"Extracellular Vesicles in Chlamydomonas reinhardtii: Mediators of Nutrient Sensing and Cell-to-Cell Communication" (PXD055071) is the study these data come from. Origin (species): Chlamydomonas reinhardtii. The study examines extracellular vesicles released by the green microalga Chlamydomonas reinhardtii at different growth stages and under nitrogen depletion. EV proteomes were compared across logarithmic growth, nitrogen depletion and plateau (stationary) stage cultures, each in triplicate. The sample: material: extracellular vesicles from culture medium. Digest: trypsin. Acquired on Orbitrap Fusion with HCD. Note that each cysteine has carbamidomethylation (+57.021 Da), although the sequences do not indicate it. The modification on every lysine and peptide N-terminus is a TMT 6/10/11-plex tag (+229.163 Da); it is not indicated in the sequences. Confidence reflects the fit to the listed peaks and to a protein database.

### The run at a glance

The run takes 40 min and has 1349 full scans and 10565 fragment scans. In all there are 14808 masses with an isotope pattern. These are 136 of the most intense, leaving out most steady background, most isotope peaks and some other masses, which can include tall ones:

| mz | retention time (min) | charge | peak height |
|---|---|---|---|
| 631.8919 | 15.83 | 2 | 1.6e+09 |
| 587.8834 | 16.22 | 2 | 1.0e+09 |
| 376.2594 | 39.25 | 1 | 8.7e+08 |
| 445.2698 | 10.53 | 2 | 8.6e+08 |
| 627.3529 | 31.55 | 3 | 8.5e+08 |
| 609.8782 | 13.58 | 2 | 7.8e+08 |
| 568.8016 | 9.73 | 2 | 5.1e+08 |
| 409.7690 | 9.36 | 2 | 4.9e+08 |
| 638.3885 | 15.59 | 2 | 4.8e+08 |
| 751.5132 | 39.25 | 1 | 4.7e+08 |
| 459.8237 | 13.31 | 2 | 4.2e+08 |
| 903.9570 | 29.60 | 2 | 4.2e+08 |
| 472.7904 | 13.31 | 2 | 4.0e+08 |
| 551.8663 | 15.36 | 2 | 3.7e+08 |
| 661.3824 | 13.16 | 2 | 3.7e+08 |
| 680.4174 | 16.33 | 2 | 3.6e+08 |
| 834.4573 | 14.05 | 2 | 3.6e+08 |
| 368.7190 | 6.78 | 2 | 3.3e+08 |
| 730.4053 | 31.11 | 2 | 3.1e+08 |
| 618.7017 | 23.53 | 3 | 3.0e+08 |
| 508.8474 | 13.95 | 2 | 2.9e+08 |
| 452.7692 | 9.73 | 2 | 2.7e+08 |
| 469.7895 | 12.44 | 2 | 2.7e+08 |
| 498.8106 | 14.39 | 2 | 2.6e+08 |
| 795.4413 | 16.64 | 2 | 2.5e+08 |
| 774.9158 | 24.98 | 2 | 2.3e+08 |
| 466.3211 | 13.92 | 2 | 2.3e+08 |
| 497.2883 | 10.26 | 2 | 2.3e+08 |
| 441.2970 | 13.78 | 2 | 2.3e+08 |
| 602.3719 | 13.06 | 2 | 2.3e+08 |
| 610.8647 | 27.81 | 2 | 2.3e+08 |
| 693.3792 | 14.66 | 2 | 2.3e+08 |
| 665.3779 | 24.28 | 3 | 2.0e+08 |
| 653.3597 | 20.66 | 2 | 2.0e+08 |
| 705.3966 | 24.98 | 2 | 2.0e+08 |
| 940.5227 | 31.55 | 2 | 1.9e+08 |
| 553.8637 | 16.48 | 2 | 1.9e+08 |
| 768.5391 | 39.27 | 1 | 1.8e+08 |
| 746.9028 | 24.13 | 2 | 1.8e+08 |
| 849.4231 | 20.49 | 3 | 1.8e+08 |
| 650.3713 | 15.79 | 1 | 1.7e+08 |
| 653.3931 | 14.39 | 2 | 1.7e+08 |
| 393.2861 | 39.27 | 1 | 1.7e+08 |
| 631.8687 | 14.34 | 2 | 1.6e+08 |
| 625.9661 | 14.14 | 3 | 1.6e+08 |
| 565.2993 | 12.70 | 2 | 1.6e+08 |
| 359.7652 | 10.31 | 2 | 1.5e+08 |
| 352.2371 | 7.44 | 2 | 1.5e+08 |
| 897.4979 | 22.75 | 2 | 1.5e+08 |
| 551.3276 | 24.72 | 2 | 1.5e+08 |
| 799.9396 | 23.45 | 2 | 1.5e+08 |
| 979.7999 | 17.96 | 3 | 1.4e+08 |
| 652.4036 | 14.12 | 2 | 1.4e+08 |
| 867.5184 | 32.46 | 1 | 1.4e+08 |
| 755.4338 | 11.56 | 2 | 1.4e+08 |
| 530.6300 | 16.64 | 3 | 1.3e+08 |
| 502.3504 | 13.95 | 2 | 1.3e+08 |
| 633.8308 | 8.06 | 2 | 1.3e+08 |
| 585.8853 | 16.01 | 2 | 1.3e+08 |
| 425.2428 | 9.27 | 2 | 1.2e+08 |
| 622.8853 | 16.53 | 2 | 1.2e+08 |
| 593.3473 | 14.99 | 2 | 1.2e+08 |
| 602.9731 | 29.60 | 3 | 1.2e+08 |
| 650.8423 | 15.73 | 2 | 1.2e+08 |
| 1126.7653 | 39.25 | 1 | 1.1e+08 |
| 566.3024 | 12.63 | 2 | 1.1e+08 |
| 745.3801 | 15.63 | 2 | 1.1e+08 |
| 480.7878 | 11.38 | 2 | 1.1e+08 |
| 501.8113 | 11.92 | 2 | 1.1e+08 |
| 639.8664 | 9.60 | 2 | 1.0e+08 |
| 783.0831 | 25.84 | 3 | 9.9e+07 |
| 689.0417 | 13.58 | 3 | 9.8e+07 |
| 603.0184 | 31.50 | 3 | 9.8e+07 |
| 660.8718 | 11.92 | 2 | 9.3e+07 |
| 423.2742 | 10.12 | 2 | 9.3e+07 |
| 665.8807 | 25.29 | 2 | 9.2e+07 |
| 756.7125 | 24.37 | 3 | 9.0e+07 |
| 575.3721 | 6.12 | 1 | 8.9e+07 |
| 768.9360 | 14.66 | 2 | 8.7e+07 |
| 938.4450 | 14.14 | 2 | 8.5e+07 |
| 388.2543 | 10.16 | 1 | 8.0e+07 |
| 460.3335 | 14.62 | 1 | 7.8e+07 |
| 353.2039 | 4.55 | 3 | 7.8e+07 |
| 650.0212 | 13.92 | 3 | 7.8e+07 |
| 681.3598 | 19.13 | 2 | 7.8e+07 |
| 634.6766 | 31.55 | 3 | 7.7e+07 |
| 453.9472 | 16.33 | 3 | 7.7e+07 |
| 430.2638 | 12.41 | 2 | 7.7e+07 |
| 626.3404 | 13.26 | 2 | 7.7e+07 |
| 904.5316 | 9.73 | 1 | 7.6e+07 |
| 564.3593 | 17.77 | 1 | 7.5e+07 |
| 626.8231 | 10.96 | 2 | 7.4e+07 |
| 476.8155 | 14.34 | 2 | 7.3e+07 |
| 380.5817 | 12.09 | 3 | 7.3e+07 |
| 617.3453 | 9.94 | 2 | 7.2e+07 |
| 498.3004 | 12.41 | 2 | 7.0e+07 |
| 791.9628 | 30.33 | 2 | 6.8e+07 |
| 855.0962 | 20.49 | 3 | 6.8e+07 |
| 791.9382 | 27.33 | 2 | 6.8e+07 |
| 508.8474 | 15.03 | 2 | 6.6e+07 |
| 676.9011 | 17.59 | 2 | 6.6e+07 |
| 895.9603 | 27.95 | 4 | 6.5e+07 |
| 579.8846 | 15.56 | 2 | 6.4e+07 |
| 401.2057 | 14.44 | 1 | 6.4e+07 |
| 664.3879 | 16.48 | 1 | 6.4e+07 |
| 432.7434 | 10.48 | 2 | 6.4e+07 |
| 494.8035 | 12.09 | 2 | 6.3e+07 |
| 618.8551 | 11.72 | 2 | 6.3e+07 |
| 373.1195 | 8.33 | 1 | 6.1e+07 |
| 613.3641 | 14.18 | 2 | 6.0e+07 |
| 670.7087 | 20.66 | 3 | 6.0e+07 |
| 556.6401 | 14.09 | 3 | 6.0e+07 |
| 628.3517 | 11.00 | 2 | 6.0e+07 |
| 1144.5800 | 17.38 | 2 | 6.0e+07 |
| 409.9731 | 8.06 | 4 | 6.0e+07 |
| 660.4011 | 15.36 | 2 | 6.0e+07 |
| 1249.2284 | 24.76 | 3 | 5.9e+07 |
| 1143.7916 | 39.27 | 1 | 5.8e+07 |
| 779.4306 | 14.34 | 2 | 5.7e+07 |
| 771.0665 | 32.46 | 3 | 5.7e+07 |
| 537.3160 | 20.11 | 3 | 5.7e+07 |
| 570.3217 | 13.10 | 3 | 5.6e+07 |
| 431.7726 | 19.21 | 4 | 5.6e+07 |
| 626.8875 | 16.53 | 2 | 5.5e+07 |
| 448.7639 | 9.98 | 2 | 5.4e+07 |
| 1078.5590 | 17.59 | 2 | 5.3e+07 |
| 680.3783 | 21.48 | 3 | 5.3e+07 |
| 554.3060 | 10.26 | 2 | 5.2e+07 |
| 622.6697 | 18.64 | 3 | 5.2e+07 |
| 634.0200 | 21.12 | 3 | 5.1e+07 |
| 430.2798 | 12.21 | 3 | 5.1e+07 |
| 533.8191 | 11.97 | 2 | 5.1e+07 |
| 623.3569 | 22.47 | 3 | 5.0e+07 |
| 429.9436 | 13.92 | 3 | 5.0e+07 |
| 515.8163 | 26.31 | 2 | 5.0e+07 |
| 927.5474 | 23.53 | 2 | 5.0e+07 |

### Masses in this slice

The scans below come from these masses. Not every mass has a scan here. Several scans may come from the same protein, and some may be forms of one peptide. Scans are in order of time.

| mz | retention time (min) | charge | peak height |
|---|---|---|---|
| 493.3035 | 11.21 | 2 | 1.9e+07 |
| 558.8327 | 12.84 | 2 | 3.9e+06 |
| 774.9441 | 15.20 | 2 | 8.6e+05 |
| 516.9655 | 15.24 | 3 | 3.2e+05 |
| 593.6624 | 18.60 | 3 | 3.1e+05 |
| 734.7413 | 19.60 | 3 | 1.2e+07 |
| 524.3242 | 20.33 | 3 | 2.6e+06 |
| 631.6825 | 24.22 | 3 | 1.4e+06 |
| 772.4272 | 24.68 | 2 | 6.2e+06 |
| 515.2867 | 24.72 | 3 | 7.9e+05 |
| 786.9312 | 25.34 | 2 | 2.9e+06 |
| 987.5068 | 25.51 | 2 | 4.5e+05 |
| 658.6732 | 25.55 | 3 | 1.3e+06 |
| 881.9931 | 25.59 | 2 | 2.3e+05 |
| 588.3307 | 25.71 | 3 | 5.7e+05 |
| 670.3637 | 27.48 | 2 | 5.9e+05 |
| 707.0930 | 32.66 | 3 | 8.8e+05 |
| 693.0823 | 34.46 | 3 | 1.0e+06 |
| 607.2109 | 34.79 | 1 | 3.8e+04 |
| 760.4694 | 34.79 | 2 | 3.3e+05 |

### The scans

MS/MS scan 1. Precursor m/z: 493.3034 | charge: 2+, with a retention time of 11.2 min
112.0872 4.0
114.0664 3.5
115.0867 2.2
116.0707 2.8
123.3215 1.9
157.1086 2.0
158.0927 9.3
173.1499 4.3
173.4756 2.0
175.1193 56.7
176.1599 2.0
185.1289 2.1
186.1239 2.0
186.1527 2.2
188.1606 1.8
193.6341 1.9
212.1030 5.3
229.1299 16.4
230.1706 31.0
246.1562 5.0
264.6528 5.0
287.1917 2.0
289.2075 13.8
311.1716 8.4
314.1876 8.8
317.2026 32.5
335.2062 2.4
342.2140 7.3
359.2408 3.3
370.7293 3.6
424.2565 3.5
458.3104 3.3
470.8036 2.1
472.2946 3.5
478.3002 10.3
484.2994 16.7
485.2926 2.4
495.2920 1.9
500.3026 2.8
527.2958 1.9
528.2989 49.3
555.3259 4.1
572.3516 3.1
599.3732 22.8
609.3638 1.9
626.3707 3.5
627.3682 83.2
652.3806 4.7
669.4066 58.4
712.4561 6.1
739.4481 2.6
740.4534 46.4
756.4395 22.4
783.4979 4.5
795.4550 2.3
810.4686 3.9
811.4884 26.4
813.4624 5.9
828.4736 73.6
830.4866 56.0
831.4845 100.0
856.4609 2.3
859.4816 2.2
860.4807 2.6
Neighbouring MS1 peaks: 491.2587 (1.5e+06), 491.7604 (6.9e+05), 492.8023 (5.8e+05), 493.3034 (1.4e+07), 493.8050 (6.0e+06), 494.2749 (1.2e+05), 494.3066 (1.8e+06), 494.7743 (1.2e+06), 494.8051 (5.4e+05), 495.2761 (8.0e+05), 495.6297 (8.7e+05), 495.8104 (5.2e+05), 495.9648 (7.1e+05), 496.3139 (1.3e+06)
Fragment annotation:
y1 +R 175.12
y2 +A 246.16
y3 +L 359.24
y4 +V 458.31
y5 +N 572.35
y6 +P 669.41
y6++ 335.21
b1 +S 317.20
b3 +PN 528.30
b4 +V 627.37
b5 +L 740.45
b6 +A 811.49
y1-H2O 157.11
y1-NH3 158.09
y2-NH3 229.13
y3-NH3 342.21
y5-NH3 555.33
y6-NH3 652.38
a1 289.21
a3 500.30
a4 599.37
a5 712.46
a6 783.50
precursor-H2O++ 484.30
int(LA) 185.13
int(PN) 212.10
int(PNV) 311.17
int(PNVL) 424.26
int(PNVLA) 495.29
imm(R-NH3) 112.09
cleaved tag 230.17
Top candidate: SPNVLAR
Estimated confidence: probable
From: BRO1 domain-containing protein (CHLRE_01g004350v5, A0A2K3E4X9)

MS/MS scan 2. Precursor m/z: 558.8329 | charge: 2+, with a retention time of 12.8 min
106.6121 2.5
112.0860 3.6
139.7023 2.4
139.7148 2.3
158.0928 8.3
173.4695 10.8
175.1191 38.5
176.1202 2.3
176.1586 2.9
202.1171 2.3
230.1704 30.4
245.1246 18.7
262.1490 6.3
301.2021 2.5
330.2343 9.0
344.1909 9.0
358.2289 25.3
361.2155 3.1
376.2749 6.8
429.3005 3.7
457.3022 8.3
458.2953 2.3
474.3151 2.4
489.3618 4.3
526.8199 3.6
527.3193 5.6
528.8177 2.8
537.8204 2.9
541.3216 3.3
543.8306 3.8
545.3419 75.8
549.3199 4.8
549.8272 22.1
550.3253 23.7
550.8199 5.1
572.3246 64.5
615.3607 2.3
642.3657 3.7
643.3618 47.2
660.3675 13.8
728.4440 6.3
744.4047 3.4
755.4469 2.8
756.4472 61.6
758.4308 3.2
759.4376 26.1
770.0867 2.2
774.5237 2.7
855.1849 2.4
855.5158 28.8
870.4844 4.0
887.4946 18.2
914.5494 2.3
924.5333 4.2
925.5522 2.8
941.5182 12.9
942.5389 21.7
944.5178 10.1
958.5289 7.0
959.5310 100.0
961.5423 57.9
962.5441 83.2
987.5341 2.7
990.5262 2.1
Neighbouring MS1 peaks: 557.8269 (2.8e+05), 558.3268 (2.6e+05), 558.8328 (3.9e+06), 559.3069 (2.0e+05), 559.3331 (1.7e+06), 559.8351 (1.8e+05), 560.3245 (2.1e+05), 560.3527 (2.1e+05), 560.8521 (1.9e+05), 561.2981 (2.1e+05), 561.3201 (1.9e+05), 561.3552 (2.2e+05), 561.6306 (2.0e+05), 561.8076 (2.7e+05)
Fragment annotation:
y1 +R 175.12
y2 +S 262.15
y3 +V 361.22
y5 +AI 545.34
y6 +D 660.37
y7 +V 759.44
b1 +Q 358.23
b2 +V 457.30
b3 +D 572.32
b4 +A 643.36
b5 +I 756.45
b6 +V 855.52
b7 +S 942.54
y1-NH3 158.09
y2-NH3 245.12
y3-NH3 344.19
b7-H2O 924.53
a1 330.23
a2 429.30
a7 914.55
precursor-H2O++ 549.83
precursor-NH3++ 550.33
imm(R-NH3) 112.09
cleaved tag 230.17
y1 isotope 176.12
Top candidate: QVDAIVSR
Estimated confidence: probable
From: SM/Sec1-family protein (CHLRE_11g467699v5, A0A2K3D7R4)

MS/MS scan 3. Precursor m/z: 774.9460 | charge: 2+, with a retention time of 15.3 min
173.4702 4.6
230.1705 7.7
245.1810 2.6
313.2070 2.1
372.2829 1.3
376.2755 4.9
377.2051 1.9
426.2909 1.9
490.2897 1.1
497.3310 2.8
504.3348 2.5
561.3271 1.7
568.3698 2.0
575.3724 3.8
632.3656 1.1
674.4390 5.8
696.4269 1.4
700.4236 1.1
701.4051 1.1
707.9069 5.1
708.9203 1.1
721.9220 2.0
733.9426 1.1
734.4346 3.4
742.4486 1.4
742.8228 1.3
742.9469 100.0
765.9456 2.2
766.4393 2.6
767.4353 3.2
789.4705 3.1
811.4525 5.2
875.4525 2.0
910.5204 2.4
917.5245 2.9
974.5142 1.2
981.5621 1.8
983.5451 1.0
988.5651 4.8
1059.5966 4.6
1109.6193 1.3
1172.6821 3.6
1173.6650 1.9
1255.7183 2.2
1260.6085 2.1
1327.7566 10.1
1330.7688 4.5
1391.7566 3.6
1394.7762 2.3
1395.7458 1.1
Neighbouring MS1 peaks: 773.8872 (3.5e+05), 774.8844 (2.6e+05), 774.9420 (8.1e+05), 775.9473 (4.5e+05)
Fragment annotation:
y1 +K 376.28
y2 +Q 504.33
y3 +A 575.37
y4 +V 674.44
y5 +D 789.47
y6 +Q 917.52
y7 +A 988.57
y8 +A 1059.60
y9 +L 1172.68
b1 +M[+15.9949] 377.21
b2 +L 490.29
b3 +A 561.33
b4 +A 632.37
b6 +QD 875.45
b7 +V 974.51
b2-CH4SO 426.29
b3-CH4SO 497.33
b4-CH4SO 568.37
b5-CH4SO 696.43
b6-CH4SO 811.45
b7-CH4SO 910.52
b8-CH4SO 981.56
b9-CH4SO 1109.62
precursor-CH4SO++ 742.95
precursor-H2O++ 765.95
cleaved tag 230.17
Top candidate: M[+15.9949]LAAQDVAQK
Estimated confidence: confident
From: Small ribosomal subunit protein uS11 (RPS14, P46295)

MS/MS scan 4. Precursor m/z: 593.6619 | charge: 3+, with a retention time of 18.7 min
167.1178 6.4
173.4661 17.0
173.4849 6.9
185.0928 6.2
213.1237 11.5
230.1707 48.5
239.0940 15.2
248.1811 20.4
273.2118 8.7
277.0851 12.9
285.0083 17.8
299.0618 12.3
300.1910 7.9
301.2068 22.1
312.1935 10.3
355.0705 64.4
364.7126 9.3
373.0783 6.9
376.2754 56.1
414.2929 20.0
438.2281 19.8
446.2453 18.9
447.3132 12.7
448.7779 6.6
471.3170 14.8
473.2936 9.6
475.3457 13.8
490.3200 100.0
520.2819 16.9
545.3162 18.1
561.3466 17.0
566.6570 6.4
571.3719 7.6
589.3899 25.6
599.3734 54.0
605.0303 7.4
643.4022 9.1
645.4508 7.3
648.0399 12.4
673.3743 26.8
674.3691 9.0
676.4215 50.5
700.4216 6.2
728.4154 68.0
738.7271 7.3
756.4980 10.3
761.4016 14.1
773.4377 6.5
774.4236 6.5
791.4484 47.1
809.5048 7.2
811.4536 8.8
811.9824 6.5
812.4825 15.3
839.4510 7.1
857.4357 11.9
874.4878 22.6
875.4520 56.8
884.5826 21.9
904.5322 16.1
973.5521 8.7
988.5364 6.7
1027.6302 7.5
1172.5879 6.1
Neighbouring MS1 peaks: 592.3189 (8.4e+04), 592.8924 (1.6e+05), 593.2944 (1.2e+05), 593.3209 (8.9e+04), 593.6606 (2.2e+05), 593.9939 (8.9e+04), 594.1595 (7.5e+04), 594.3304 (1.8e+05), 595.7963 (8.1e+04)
Fragment annotation:
y1 +K 376.28
y2 +N 490.32
y3 +V 589.39
y4 +S 676.42
y5 +D 791.45
y6 +L 904.53
b1 +A 301.21
b2 +I 414.29
b3 +G 471.32
b4 +Q 599.37
b5 +E 728.42
b6 +M[+15.9949] 875.45
b7 +L 988.54
y2-NH3 473.29
y5-H2O 773.44
y5-NH3 774.42
b6-CH4SO 811.45
b6-H2O 857.44
b9-H2O 1172.59
a1 273.21
a5 700.42
int(EM[+15.9949]) 277.09
cleaved tag 230.17
Top candidate: AIGQEM[+15.9949]LDSVNK
Estimated confidence: confident
From: BRO1 domain-containing protein (CHLRE_01g004350v5, A0A2K3E4X9)

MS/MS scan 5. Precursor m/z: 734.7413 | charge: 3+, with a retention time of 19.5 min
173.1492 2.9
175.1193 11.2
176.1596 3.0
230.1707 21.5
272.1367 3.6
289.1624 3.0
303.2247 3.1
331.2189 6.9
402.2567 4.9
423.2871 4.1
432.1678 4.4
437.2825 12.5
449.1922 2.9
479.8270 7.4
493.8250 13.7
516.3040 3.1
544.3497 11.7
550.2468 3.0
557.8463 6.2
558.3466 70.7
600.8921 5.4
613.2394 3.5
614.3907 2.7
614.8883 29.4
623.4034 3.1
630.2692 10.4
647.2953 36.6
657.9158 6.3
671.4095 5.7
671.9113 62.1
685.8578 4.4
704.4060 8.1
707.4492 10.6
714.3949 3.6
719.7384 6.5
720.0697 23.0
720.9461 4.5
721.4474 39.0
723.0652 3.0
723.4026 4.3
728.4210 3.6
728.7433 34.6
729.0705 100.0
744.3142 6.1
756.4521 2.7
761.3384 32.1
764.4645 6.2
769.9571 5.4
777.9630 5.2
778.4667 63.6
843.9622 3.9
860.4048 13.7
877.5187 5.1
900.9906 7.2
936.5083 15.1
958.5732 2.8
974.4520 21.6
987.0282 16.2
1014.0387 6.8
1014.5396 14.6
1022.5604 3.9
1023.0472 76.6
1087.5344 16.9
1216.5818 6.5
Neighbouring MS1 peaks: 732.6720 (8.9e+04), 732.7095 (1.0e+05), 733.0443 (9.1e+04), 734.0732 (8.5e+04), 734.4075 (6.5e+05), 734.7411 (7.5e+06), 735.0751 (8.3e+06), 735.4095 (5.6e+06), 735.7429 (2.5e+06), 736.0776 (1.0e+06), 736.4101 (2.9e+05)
Fragment annotation:
y1 +R 175.12
y2 +N 289.16
y3 +C 449.19
y4 +T 550.25
y5 +P 647.30
y6 +N 761.34
y7 +V 860.40
y8 +N 974.45
y9 +I 1087.53
y10 +E 1216.58
y12++ +KL 843.96
y13++ +N 900.99
y14++ +A 936.51
b1 +T 331.22
b2 +A 402.26
b3 +N 516.30
b4++ +K 437.28
b5++ +L 493.83
b6++ +E 558.35
b7++ +I 614.89
b8++ +N 671.91
b9++ +V 721.45
b10++ +N 778.47
b12++ +PT 877.52
y2-NH3 272.14
y3-NH3 432.17
y5-NH3 630.27
y6-NH3 744.31
b10-NH3++ 769.96
a1 303.22
precursor-H2O+++ 728.74
precursor-NH3+++ 729.07
cleaved tag 230.17
Top candidate: TANKLEINVNPTCNR
Estimated confidence: confident
From: Pherophorin domain-containing protein (CHLRE_17g696700v5, A0A2K3CNM5)

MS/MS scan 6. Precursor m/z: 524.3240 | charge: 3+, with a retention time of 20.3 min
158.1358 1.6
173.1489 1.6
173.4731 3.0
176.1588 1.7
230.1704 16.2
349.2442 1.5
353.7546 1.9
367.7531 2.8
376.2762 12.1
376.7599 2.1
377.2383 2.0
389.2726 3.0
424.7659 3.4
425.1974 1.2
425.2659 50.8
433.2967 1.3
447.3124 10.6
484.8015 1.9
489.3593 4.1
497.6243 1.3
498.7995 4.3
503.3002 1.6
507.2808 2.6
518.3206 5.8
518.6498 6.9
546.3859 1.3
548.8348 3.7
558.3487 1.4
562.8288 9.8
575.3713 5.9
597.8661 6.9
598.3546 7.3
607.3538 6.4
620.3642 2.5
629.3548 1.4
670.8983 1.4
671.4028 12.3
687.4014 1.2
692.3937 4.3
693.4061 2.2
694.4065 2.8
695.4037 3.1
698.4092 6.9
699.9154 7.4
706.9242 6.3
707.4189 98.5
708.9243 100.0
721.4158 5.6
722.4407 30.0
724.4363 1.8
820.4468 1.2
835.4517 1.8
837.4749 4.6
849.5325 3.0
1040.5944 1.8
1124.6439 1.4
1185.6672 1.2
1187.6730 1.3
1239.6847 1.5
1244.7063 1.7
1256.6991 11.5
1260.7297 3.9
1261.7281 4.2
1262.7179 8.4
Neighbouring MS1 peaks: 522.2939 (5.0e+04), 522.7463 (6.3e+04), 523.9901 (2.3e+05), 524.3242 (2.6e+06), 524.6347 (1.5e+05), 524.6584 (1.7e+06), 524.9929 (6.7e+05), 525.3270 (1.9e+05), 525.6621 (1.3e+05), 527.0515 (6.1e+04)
Fragment annotation:
y1 +K 376.28
y2 +A 447.31
y3 +Q 575.37
y4 +F 722.44
y5 +D 837.47
y6++ +K 597.87
b1 +F 377.24
b2++ +K 367.75
b3++ +D 425.27
b4++ +F 498.80
b5 +Q 1124.64
b5++ 562.83
y3-NH3 558.35
y5-NH3 820.45
a1 349.24
precursor-H2O+++ 518.32
precursor-NH3+++ 518.65
int(KDF) 620.36
cleaved tag 230.17
Top candidate: FKDFQAK
Estimated confidence: probable
From: SM/Sec1-family protein (CHLRE_11g467699v5, A0A2K3D7R4)

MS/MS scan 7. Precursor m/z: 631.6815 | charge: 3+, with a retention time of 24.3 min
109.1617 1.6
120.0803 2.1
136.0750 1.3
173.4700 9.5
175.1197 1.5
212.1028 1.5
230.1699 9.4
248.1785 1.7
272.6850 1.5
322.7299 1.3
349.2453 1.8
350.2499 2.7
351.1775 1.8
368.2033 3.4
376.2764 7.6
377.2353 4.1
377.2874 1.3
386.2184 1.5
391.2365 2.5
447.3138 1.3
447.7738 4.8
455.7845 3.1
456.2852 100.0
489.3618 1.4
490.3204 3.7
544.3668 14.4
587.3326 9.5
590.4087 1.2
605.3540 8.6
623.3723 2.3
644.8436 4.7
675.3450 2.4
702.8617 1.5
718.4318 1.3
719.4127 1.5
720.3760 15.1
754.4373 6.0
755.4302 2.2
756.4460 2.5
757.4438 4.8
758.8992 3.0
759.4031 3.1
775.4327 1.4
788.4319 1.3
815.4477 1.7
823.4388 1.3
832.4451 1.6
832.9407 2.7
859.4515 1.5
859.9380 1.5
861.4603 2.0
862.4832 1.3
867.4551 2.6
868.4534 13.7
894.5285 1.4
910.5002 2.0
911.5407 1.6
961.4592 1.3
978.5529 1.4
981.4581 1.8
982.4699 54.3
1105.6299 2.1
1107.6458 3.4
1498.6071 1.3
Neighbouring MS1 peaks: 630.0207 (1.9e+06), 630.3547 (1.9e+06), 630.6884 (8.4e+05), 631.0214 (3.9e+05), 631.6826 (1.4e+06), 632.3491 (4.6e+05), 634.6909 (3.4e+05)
Fragment annotation:
y1 +K 376.28
y2 +A 447.31
y3 +P 544.37
y3++ 272.69
y6++ +PNR 456.29
y8++ +FD 587.33
y9++ +D 644.84
y11++ +IN[+0.9840] 758.90
b1 +F 377.24
b2 +I 490.32
b3 +N[+0.9840] 605.35
b4 +D 720.38
b5 +F 867.46
b6 +D 982.47
b9++ +PNR 675.35
y6-NH3 894.53
y6-NH3++ 447.77
a1 349.25
int(PN) 212.10
int(PNR) 368.20
imm(F) 120.08
cleaved tag 230.17
y11++ isotope 759.40
Top candidate: FIN[+0.9840]DFDPNRPAK
Estimated confidence: confident
From: Pherophorin domain-containing protein (CHLRE_06g272250v5, A0A2K3DNE7)

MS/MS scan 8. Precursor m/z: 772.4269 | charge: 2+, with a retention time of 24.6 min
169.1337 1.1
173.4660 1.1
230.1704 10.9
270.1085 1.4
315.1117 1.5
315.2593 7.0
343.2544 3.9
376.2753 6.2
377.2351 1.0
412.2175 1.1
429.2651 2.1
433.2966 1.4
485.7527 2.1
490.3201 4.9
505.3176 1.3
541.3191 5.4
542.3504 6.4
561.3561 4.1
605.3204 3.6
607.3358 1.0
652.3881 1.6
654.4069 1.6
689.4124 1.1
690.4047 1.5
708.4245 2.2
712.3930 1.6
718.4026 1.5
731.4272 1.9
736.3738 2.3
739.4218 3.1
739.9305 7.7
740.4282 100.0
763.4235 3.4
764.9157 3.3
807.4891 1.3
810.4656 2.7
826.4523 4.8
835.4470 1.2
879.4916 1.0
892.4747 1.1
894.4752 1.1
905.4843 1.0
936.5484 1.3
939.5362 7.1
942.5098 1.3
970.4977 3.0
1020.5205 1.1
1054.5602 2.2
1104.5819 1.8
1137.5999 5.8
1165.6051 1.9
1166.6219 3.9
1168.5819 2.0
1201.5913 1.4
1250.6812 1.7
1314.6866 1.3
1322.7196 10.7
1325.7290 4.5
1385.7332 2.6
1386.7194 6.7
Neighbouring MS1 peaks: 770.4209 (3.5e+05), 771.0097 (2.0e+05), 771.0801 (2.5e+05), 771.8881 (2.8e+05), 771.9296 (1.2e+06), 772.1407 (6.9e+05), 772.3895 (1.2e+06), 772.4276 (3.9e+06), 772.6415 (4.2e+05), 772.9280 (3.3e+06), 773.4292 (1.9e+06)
Fragment annotation:
y1 +K 376.28
y2 +E 505.32
y3 +F 652.39
y4 +S 739.42
y5 +S 826.45
y6 +I 939.54
y7 +D 1054.56
y8 +M[+15.9949] 1201.59
b1 +I 343.25
b3 +M[+15.9949]D 605.32
b4 +I 718.40
b6 +SS 892.47
b8 +FE 1168.58
y8-CH4SO 1137.60
b3-CH4SO 541.32
b4-CH4SO 654.41
b8-CH4SO 1104.58
a1 315.26
a4 690.40
precursor-CH4SO++ 740.43
precursor-H2O++ 763.42
cleaved tag 230.17
Top candidate: IM[+15.9949]DISSFEK
Estimated confidence: confident
From: Large ribosomal subunit protein eL22 (CHLRE_07g357850v5, A8JI94)

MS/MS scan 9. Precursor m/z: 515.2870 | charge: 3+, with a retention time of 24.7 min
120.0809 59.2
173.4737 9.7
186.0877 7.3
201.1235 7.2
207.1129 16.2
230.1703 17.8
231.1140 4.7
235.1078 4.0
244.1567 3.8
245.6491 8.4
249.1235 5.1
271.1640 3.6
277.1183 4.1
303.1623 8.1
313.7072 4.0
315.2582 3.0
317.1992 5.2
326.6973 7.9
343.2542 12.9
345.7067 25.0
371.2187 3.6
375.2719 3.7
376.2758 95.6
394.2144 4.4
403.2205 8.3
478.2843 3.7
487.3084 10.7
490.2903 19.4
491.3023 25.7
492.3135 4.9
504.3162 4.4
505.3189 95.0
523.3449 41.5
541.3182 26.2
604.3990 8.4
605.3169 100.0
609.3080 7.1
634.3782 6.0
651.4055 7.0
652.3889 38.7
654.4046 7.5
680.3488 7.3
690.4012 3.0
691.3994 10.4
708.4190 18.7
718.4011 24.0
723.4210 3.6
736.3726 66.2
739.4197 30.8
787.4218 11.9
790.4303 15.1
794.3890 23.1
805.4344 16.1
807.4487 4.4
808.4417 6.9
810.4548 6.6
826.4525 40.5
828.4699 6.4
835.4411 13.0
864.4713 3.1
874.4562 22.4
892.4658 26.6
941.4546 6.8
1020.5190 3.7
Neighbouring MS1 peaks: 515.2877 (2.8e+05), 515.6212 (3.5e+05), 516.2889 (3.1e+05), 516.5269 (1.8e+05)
The same neutral mass as scan 8, at another charge and at about the same time. Recurring here: that scan's b3, b4, b6, y1, y2, y3, y4 and y5.
Fragment annotation:
y1 +K 376.28
y2 +E 505.32
y3 +F 652.39
y3++ 326.70
y4 +S 739.42
y5 +S 826.45
b1 +I 343.25
b2 +M[+15.9949] 490.29
b3 +D 605.32
b4 +I 718.40
b5 +S 805.43
b6 +S 892.47
y2-H2O 487.31
y2-H2O++ 244.16
y3-H2O 634.38
y5-H2O 808.44
b3-CH4SO 541.32
b4-CH4SO 654.40
b5-H2O 787.42
b6-CH4SO 828.47
b6-H2O 874.46
a1 315.26
a6 864.47
int(IS) 201.12
int(SF-CO) 207.11
int(SF) 235.11
int(FE-CO) 249.12
int(FE) 277.12
imm(F) 120.08
cleaved tag 230.17
Top candidate: IM[+15.9949]DISSFEK
Estimated confidence: confident
From: Large ribosomal subunit protein eL22 (CHLRE_07g357850v5, A8JI94)

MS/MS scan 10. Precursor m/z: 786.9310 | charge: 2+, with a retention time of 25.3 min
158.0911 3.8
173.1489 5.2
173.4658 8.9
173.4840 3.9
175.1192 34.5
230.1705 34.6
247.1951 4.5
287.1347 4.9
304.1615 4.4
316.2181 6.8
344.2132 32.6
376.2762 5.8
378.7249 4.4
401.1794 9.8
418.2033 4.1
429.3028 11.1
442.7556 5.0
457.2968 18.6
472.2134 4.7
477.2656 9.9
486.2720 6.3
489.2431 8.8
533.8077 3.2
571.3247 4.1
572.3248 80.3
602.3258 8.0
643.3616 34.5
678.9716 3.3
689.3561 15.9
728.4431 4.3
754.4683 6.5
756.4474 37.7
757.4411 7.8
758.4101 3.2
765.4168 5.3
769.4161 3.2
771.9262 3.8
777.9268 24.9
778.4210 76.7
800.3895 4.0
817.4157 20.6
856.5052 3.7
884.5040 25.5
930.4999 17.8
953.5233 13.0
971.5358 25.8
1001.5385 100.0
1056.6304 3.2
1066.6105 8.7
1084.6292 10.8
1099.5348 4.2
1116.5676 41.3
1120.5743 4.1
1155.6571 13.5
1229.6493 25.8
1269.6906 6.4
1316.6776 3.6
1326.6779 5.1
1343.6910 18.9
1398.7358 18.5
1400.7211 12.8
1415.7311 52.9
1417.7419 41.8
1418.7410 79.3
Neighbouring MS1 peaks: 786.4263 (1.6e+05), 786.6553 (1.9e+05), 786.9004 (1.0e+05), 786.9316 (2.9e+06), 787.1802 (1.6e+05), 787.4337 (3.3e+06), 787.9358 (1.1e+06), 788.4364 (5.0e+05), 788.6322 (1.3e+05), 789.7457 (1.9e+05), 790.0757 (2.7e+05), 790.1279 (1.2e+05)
Fragment annotation:
y1 +R 175.12
y2 +E 304.16
y3 +N 418.20
y4 +A 489.24
y5 +L 602.33
y6 +S 689.36
y7 +Q 817.42
y8 +L 930.50
y9 +A 1001.54
y10 +D 1116.57
y11 +L 1229.65
b1 +N 344.21
b2 +L 457.30
b3 +D 572.32
b4 +A 643.36
b5 +L 756.45
b6 +Q 884.50
b7 +S 971.54
b8 +L 1084.63
b9 +A 1155.66
b10 +N 1269.69
b11 +E 1398.74
y1-NH3 158.09
y2-NH3 287.13
y3-NH3 401.18
y4-NH3 472.21
y7-NH3 800.39
y10-NH3 1099.53
b7-H2O 953.52
b8-H2O 1066.61
a1 316.22
a2 429.30
a6 856.51
a8 1056.63
precursor-H2O++ 777.93
precursor-NH3++ 778.42
cleaved tag 230.17
Top candidate: NLDALQSLANER
Estimated confidence: confident
From: BRO1 domain-containing protein (CHLRE_01g004350v5, A0A2K3E4X9)

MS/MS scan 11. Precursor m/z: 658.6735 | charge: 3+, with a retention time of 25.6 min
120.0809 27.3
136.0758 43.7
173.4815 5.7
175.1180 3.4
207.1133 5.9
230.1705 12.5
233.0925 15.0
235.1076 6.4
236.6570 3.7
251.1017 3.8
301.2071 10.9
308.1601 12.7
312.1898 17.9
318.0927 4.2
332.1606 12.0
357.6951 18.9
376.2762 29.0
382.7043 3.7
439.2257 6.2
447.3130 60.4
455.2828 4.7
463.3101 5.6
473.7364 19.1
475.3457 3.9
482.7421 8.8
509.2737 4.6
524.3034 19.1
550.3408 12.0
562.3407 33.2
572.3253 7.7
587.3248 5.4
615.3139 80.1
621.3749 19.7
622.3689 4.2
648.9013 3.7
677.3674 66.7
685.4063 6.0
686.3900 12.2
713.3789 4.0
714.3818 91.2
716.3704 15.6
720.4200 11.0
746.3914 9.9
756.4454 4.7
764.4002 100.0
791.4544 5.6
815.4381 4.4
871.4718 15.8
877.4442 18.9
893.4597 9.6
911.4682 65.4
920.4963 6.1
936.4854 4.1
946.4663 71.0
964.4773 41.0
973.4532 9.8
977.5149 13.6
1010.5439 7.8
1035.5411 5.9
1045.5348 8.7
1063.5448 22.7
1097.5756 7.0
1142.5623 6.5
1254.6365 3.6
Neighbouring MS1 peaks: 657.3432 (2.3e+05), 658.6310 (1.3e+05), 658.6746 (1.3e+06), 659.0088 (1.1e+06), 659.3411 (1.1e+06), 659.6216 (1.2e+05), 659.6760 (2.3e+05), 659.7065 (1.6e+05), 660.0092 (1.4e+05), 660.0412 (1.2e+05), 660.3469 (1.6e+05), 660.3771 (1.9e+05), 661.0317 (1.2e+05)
Fragment annotation:
y1 +K 376.28
y2 +A 447.31
y3 +D 562.34
y4 +N[+0.9840] 677.37
y5 +S 764.40
y5++ 382.70
y6 +F 911.47
y7 +V 1010.54
y8 +S 1097.58
b1 +A 301.21
b3 +PG 455.28
b4 +C 615.31
b5 +V 714.38
b6 +Y 877.44
b7 +S 964.48
b8 +V 1063.54
y5-H2O 746.39
y6-H2O 893.46
b7-H2O 946.47
b8-H2O 1045.53
a5 686.39
a7 936.49
int(FS-CO) 207.11
int(YS-H2O) 233.09
int(FS) 235.11
int(YS) 251.10
int(SN[+0.9840]D) 318.09
imm(F) 120.08
imm(Y) 136.08
cleaved tag 230.17
Top candidate: APGCVYSVFSN[+0.9840]DAK
Estimated confidence: confident
From: Pherophorin domain-containing protein (CHLRE_17g696700v5, A0A2K3CNM5)

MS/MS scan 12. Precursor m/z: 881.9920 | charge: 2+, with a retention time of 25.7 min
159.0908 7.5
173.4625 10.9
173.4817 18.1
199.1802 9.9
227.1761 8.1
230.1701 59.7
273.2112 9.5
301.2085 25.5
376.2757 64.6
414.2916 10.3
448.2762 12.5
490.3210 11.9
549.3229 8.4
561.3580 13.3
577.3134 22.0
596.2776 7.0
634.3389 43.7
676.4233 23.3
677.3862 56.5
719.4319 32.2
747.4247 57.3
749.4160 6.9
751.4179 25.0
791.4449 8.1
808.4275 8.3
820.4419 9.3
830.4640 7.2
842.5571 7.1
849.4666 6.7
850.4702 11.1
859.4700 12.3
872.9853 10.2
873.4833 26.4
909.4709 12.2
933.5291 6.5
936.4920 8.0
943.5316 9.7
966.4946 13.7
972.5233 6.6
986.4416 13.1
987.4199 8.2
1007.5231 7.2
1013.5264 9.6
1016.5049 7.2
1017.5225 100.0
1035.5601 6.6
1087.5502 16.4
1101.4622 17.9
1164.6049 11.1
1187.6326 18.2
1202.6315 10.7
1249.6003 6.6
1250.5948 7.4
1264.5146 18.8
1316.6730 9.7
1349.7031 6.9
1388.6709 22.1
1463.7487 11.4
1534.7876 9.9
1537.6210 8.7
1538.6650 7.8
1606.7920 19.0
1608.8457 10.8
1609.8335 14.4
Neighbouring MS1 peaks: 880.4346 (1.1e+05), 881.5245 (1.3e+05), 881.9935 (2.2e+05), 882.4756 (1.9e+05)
Against scan 4, the neutral mass is about 15.99 Da lighter. The peaks in common include that scan's b1, b2, y1, y2, y4 and y5. Moved by the same mass: that scan's b6 to 859.47, b7 to 972.52.
Fragment annotation:
y1 +K 376.28
y2 +N 490.32
y4 +SV 676.42
y5 +D 791.44
y7 +ML 1035.56
y8 +E 1164.60
y10 +GQ 1349.70
b1 +A 301.21
b2 +I 414.29
b6 859.47
b7 +L 972.52
b8 +D 1087.55
a1 273.21
precursor-H2O++ 872.99
precursor-NH3++ 873.48
cleaved tag 230.17
Top candidate: AIGQEMLDSVNK
Estimated confidence: confident
From: BRO1 domain-containing protein (CHLRE_01g004350v5, A0A2K3E4X9)

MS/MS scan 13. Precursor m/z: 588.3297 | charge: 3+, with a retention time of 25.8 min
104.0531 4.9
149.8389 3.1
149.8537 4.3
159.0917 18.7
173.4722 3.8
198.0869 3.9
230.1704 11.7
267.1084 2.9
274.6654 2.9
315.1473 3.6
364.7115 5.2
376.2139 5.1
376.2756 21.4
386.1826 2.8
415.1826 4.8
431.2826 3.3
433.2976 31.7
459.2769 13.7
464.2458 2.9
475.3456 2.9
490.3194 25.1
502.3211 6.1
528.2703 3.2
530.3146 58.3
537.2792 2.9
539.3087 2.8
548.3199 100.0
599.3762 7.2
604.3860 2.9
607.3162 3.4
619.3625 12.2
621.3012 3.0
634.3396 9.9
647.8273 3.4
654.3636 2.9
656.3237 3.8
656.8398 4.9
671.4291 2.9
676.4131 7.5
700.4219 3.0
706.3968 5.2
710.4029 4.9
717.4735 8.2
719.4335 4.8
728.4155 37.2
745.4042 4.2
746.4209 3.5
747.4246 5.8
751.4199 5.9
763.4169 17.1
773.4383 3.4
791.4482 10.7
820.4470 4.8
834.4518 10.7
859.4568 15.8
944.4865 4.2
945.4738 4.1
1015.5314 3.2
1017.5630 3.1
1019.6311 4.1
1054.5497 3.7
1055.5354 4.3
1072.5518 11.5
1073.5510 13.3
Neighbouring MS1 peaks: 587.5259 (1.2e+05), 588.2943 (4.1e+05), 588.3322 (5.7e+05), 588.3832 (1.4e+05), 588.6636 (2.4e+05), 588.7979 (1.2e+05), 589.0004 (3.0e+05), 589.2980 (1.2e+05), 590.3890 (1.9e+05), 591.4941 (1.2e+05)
Same neutral mass as scan 12, at another charge and at about the same time. The peaks in common include scan 12's b6, y1, y2 and y5.
Fragment annotation:
y1 +K 376.28
y2 +N 490.32
y5 +DSV 791.45
b4 599.38
b5 +E 728.42
b6 +M 859.46
y5-H2O 773.44
y7-H2O 1017.56
b5-H2O 710.40
a5 700.42
imm(M) 104.05
cleaved tag 230.17
Top candidate: AIGQEMLDSVNK
Estimated confidence: confident
From: BRO1 domain-containing protein (CHLRE_01g004350v5, A0A2K3E4X9)

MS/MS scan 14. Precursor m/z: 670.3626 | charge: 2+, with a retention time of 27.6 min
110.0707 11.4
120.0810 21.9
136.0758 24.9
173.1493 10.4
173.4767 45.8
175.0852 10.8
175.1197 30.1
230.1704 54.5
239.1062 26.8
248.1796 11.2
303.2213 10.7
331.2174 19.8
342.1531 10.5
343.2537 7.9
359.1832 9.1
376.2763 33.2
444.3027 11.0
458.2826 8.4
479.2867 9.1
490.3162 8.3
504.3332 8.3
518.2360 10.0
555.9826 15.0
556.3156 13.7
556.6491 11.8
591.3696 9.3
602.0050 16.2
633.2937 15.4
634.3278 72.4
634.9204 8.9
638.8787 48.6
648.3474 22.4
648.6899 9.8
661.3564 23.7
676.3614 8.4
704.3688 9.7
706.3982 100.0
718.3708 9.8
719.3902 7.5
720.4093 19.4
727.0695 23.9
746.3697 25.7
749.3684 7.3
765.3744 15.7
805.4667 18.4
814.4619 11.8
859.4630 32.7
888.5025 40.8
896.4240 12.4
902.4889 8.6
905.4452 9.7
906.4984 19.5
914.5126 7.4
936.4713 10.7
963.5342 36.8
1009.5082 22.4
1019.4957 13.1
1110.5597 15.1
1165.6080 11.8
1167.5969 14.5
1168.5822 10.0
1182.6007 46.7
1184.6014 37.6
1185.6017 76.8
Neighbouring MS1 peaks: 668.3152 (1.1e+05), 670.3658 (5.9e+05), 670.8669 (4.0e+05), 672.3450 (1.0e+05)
Fragment annotation:
y1 +R 175.12
y5 634.33
y7 +FD 896.42
y8 +L 1009.51
b1 +T 331.22
b2 +L 444.30
b3 +F 591.37
b4 +D 706.40
b5 +V 805.47
b7 +TG 963.53
b8 +W[+15.9949] 1165.61
y2-H2O 359.18
y4-NH3 518.24
b6-H2O 888.50
a1 303.22
precursor-H2O++ 661.36
imm(F) 120.08
cleaved tag 230.17
Top candidate: TLFDVTGW[+15.9949]R
Estimated confidence: probable
From: BRO1 domain-containing protein (CHLRE_01g004350v5, A0A2K3E4X9)

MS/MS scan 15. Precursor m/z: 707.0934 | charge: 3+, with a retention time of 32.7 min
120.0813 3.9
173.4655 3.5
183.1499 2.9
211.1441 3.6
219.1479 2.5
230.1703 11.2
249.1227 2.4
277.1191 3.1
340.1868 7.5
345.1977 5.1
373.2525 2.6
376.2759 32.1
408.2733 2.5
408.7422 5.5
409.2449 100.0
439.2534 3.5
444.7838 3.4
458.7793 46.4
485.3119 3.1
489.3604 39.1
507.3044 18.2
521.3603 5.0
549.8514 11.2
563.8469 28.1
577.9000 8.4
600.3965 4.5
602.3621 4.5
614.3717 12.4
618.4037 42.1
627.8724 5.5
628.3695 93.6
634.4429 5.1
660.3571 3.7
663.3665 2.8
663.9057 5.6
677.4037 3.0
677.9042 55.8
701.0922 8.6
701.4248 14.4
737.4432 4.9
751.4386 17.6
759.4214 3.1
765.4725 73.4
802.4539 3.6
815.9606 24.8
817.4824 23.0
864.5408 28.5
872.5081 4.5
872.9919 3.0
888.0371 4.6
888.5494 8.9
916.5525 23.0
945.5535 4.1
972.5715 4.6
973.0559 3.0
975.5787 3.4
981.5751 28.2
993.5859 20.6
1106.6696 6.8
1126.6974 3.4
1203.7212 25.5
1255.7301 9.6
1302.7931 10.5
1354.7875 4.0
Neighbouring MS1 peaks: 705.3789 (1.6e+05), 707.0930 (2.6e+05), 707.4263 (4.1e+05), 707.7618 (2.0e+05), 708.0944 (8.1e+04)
Fragment annotation:
y1 +K 376.28
y2 +L 489.36
y3 +E 618.40
y4 +F 765.47
y5 +V 864.54
y6 +E 993.59
y7 +L 1106.67
y8 +P 1203.72
y8++ 602.36
y9 +V 1302.79
y11++ +KD 888.04
b1 +D 345.20
b3 +KD 817.48
b3++ 409.24
b4 +V 916.55
b4++ 458.78
b5++ +P 507.30
b6 +L 1126.70
b6++ 563.85
b7 +E 1255.73
b7++ 628.37
b8++ +V 677.90
b9++ +F 751.44
b10++ +E 815.96
b11++ +L 872.51
y3-H2O 600.40
y6-H2O 975.58
precursor-H2O+++ 701.09
precursor-NH3+++ 701.42
int(PL-CO) 183.15
int(PL) 211.14
int(FE-CO) 249.12
int(FE) 277.12
int(PLE) 340.19
int(VPLE) 439.25
imm(F) 120.08
cleaved tag 230.17
Top candidate: DKDVPLEVFELK
Estimated confidence: confident
From: Eukaryotic translation initiation factor 3 subunit B (CHLRE_03g190100v5, A8IRV6)

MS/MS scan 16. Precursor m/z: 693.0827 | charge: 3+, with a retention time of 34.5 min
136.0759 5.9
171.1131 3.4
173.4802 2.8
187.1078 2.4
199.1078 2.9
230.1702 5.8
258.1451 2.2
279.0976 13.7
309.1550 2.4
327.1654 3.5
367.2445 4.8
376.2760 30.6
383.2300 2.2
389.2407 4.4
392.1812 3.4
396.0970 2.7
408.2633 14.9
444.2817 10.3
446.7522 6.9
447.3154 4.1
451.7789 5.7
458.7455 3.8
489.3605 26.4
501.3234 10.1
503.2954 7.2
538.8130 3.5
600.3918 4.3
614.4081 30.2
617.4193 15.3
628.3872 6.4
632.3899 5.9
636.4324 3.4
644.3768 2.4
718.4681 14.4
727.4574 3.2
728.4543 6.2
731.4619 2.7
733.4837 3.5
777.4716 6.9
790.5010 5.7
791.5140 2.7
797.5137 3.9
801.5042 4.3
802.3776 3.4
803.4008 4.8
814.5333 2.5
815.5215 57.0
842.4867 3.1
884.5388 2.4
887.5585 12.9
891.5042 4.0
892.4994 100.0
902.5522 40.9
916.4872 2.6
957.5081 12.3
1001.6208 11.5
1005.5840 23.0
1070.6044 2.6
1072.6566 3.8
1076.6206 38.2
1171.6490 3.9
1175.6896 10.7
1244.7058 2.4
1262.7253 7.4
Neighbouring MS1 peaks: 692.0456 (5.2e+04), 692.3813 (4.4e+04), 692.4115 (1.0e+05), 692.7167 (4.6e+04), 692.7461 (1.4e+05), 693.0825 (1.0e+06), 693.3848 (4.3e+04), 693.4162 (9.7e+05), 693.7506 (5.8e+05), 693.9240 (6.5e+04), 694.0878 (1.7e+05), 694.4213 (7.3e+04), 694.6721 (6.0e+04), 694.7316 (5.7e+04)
Fragment annotation:
y1 +K 376.28
y2 +L 489.36
y3 +Q 617.42
y4 +T 718.47
y5 +P 815.52
y5++ 408.26
y6 +S 902.55
y6++ 451.78
y7 +V 1001.62
y8 +A 1072.66
b3 +GLT 501.32
b4 +I 614.41
b5 +Y 777.47
b6 +D 892.50
b7 +L 1005.58
b8 +A 1076.62
b9 +V 1175.69
b10 +S 1262.73
y3-NH3 600.39
y5-H2O 797.51
y6-H2O 884.54
b10-H2O 1244.71
int(AV) 171.11
int(VS) 187.11
int(PT) 199.11
int(AVS) 258.15
int(YD) 279.10
int(PTQ-H2O) 309.16
int(PTQ) 327.17
int(IYD) 392.18
imm(Y) 136.08
cleaved tag 230.17
Top candidate: GLTIYDLAVSPTQLK
Estimated confidence: confident
From: Pherophorin domain-containing protein (CHLRE_06g272250v5, A0A2K3DNE7)

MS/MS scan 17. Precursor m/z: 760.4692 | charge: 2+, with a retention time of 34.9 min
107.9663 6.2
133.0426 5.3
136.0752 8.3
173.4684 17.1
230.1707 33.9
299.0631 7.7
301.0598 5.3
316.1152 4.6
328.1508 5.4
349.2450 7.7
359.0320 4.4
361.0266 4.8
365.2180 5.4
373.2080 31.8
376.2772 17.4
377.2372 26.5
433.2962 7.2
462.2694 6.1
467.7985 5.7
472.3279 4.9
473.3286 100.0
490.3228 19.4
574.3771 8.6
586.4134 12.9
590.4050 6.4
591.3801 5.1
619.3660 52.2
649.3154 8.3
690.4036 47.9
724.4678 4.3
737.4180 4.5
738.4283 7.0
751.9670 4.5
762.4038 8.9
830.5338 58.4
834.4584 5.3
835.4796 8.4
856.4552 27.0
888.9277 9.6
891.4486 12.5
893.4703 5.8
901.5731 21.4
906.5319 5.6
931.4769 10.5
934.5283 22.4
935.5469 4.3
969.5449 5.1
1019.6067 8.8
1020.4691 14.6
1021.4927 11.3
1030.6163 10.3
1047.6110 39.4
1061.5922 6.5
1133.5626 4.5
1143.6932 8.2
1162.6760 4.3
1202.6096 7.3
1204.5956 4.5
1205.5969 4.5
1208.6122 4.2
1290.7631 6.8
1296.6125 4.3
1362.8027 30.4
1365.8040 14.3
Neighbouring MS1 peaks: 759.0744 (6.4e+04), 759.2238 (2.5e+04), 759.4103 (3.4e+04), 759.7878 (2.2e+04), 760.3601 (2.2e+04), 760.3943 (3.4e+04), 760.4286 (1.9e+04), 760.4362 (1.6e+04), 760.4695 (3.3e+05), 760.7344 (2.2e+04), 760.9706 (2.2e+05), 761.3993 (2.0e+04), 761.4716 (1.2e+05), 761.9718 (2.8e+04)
Fragment annotation:
y1 +K 376.28
y2 +P 473.33
y3 +L 586.41
y5 +PF 830.53
y6 +A 901.57
y7 +E 1030.62
y8 +L 1143.69
b1 +F 377.24
b2 +L 490.32
b3 +E 619.37
b4 +A 690.40
b6 +PF 934.53
b7 +L 1047.61
a1 349.25
a6 906.53
cleaved tag 230.17
Top candidate: FLEAPFLPK
Estimated confidence: confident
From: Bacterial surface antigen (D15) domain-containing protein (CHLRE_03g175200v5, A8IE32)

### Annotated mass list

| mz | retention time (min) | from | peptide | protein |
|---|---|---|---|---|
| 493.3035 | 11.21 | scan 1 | SPNVLAR | BRO1 domain-containing protein (A0A2K3E4X9) |
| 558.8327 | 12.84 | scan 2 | QVDAIVSR | SM/Sec1-family protein (A0A2K3D7R4) |
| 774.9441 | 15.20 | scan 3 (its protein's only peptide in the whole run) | M[+15.9949]LAAQDVAQK | RPS14 (rests on one peptide) |
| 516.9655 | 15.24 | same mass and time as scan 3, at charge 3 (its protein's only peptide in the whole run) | M[+15.9949]LAAQDVAQK | RPS14 (rests on one peptide) |
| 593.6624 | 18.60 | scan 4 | AIGQEM[+15.9949]LDSVNK | BRO1 domain-containing protein (A0A2K3E4X9) |
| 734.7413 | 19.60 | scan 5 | TANKLEINVNPTCNR | Pherophorin domain-containing protein (A0A2K3CNM5) |
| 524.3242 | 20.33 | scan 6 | FKDFQAK | SM/Sec1-family protein (A0A2K3D7R4) |
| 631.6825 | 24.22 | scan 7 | FIN[+0.9840]DFDPNRPAK | Pherophorin domain-containing protein (A0A2K3DNE7) |
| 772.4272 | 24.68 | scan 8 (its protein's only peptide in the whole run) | IM[+15.9949]DISSFEK | Large ribosomal subunit protein eL22 (A8JI94) (rests on one peptide) |
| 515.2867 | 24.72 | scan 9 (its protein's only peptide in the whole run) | IM[+15.9949]DISSFEK | Large ribosomal subunit protein eL22 (A8JI94) (rests on one peptide) |
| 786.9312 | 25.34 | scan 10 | NLDALQSLANER | BRO1 domain-containing protein (A0A2K3E4X9) |
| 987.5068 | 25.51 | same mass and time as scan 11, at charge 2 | APGCVYSVFSN[+0.9840]DAK | Pherophorin domain-containing protein (A0A2K3CNM5) |
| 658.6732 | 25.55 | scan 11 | APGCVYSVFSN[+0.9840]DAK | Pherophorin domain-containing protein (A0A2K3CNM5) |
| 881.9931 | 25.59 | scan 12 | AIGQEMLDSVNK | BRO1 domain-containing protein (A0A2K3E4X9) |
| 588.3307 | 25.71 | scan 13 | AIGQEMLDSVNK | BRO1 domain-containing protein (A0A2K3E4X9) |
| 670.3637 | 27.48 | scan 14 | TLFDVTGW[+15.9949]R | BRO1 domain-containing protein (A0A2K3E4X9) |
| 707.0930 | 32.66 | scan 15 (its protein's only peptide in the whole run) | DKDVPLEVFELK | Eukaryotic translation initiation factor 3 subunit B (A8IRV6) (rests on one peptide) |
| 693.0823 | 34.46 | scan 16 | GLTIYDLAVSPTQLK | Pherophorin domain-containing protein (A0A2K3DNE7) |
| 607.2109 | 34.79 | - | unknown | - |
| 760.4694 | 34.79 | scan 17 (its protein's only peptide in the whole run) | FLEAPFLPK | Bacterial surface antigen (D15) domain-containing protein (A8IE32) (rests on one peptide) |

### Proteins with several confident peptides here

- Scans 1, 4, 10, 12, 13 and 14: 4 peptides of BRO1 domain-containing protein (CHLRE_01g004350v5, A0A2K3E4X9). These scans cover residues 207-213, 294-305, 565-576 and 645-653 of its 893 residues.
- Scans 2 and 6: 2 peptides of SM/Sec1-family protein (CHLRE_11g467699v5, A0A2K3D7R4). These scans cover residues 179-186 and 314-320 of its 629 residues.
- Scans 5 and 11: 2 peptides of Pherophorin domain-containing protein (CHLRE_17g696700v5, A0A2K3CNM5). These scans cover residues 86-100 and 366-379 of its 391 residues.
- Scans 7 and 16: 2 peptides of Pherophorin domain-containing protein (CHLRE_06g272250v5, A0A2K3DNE7). These scans cover residues 135-149 and 517-528 of its 758 residues.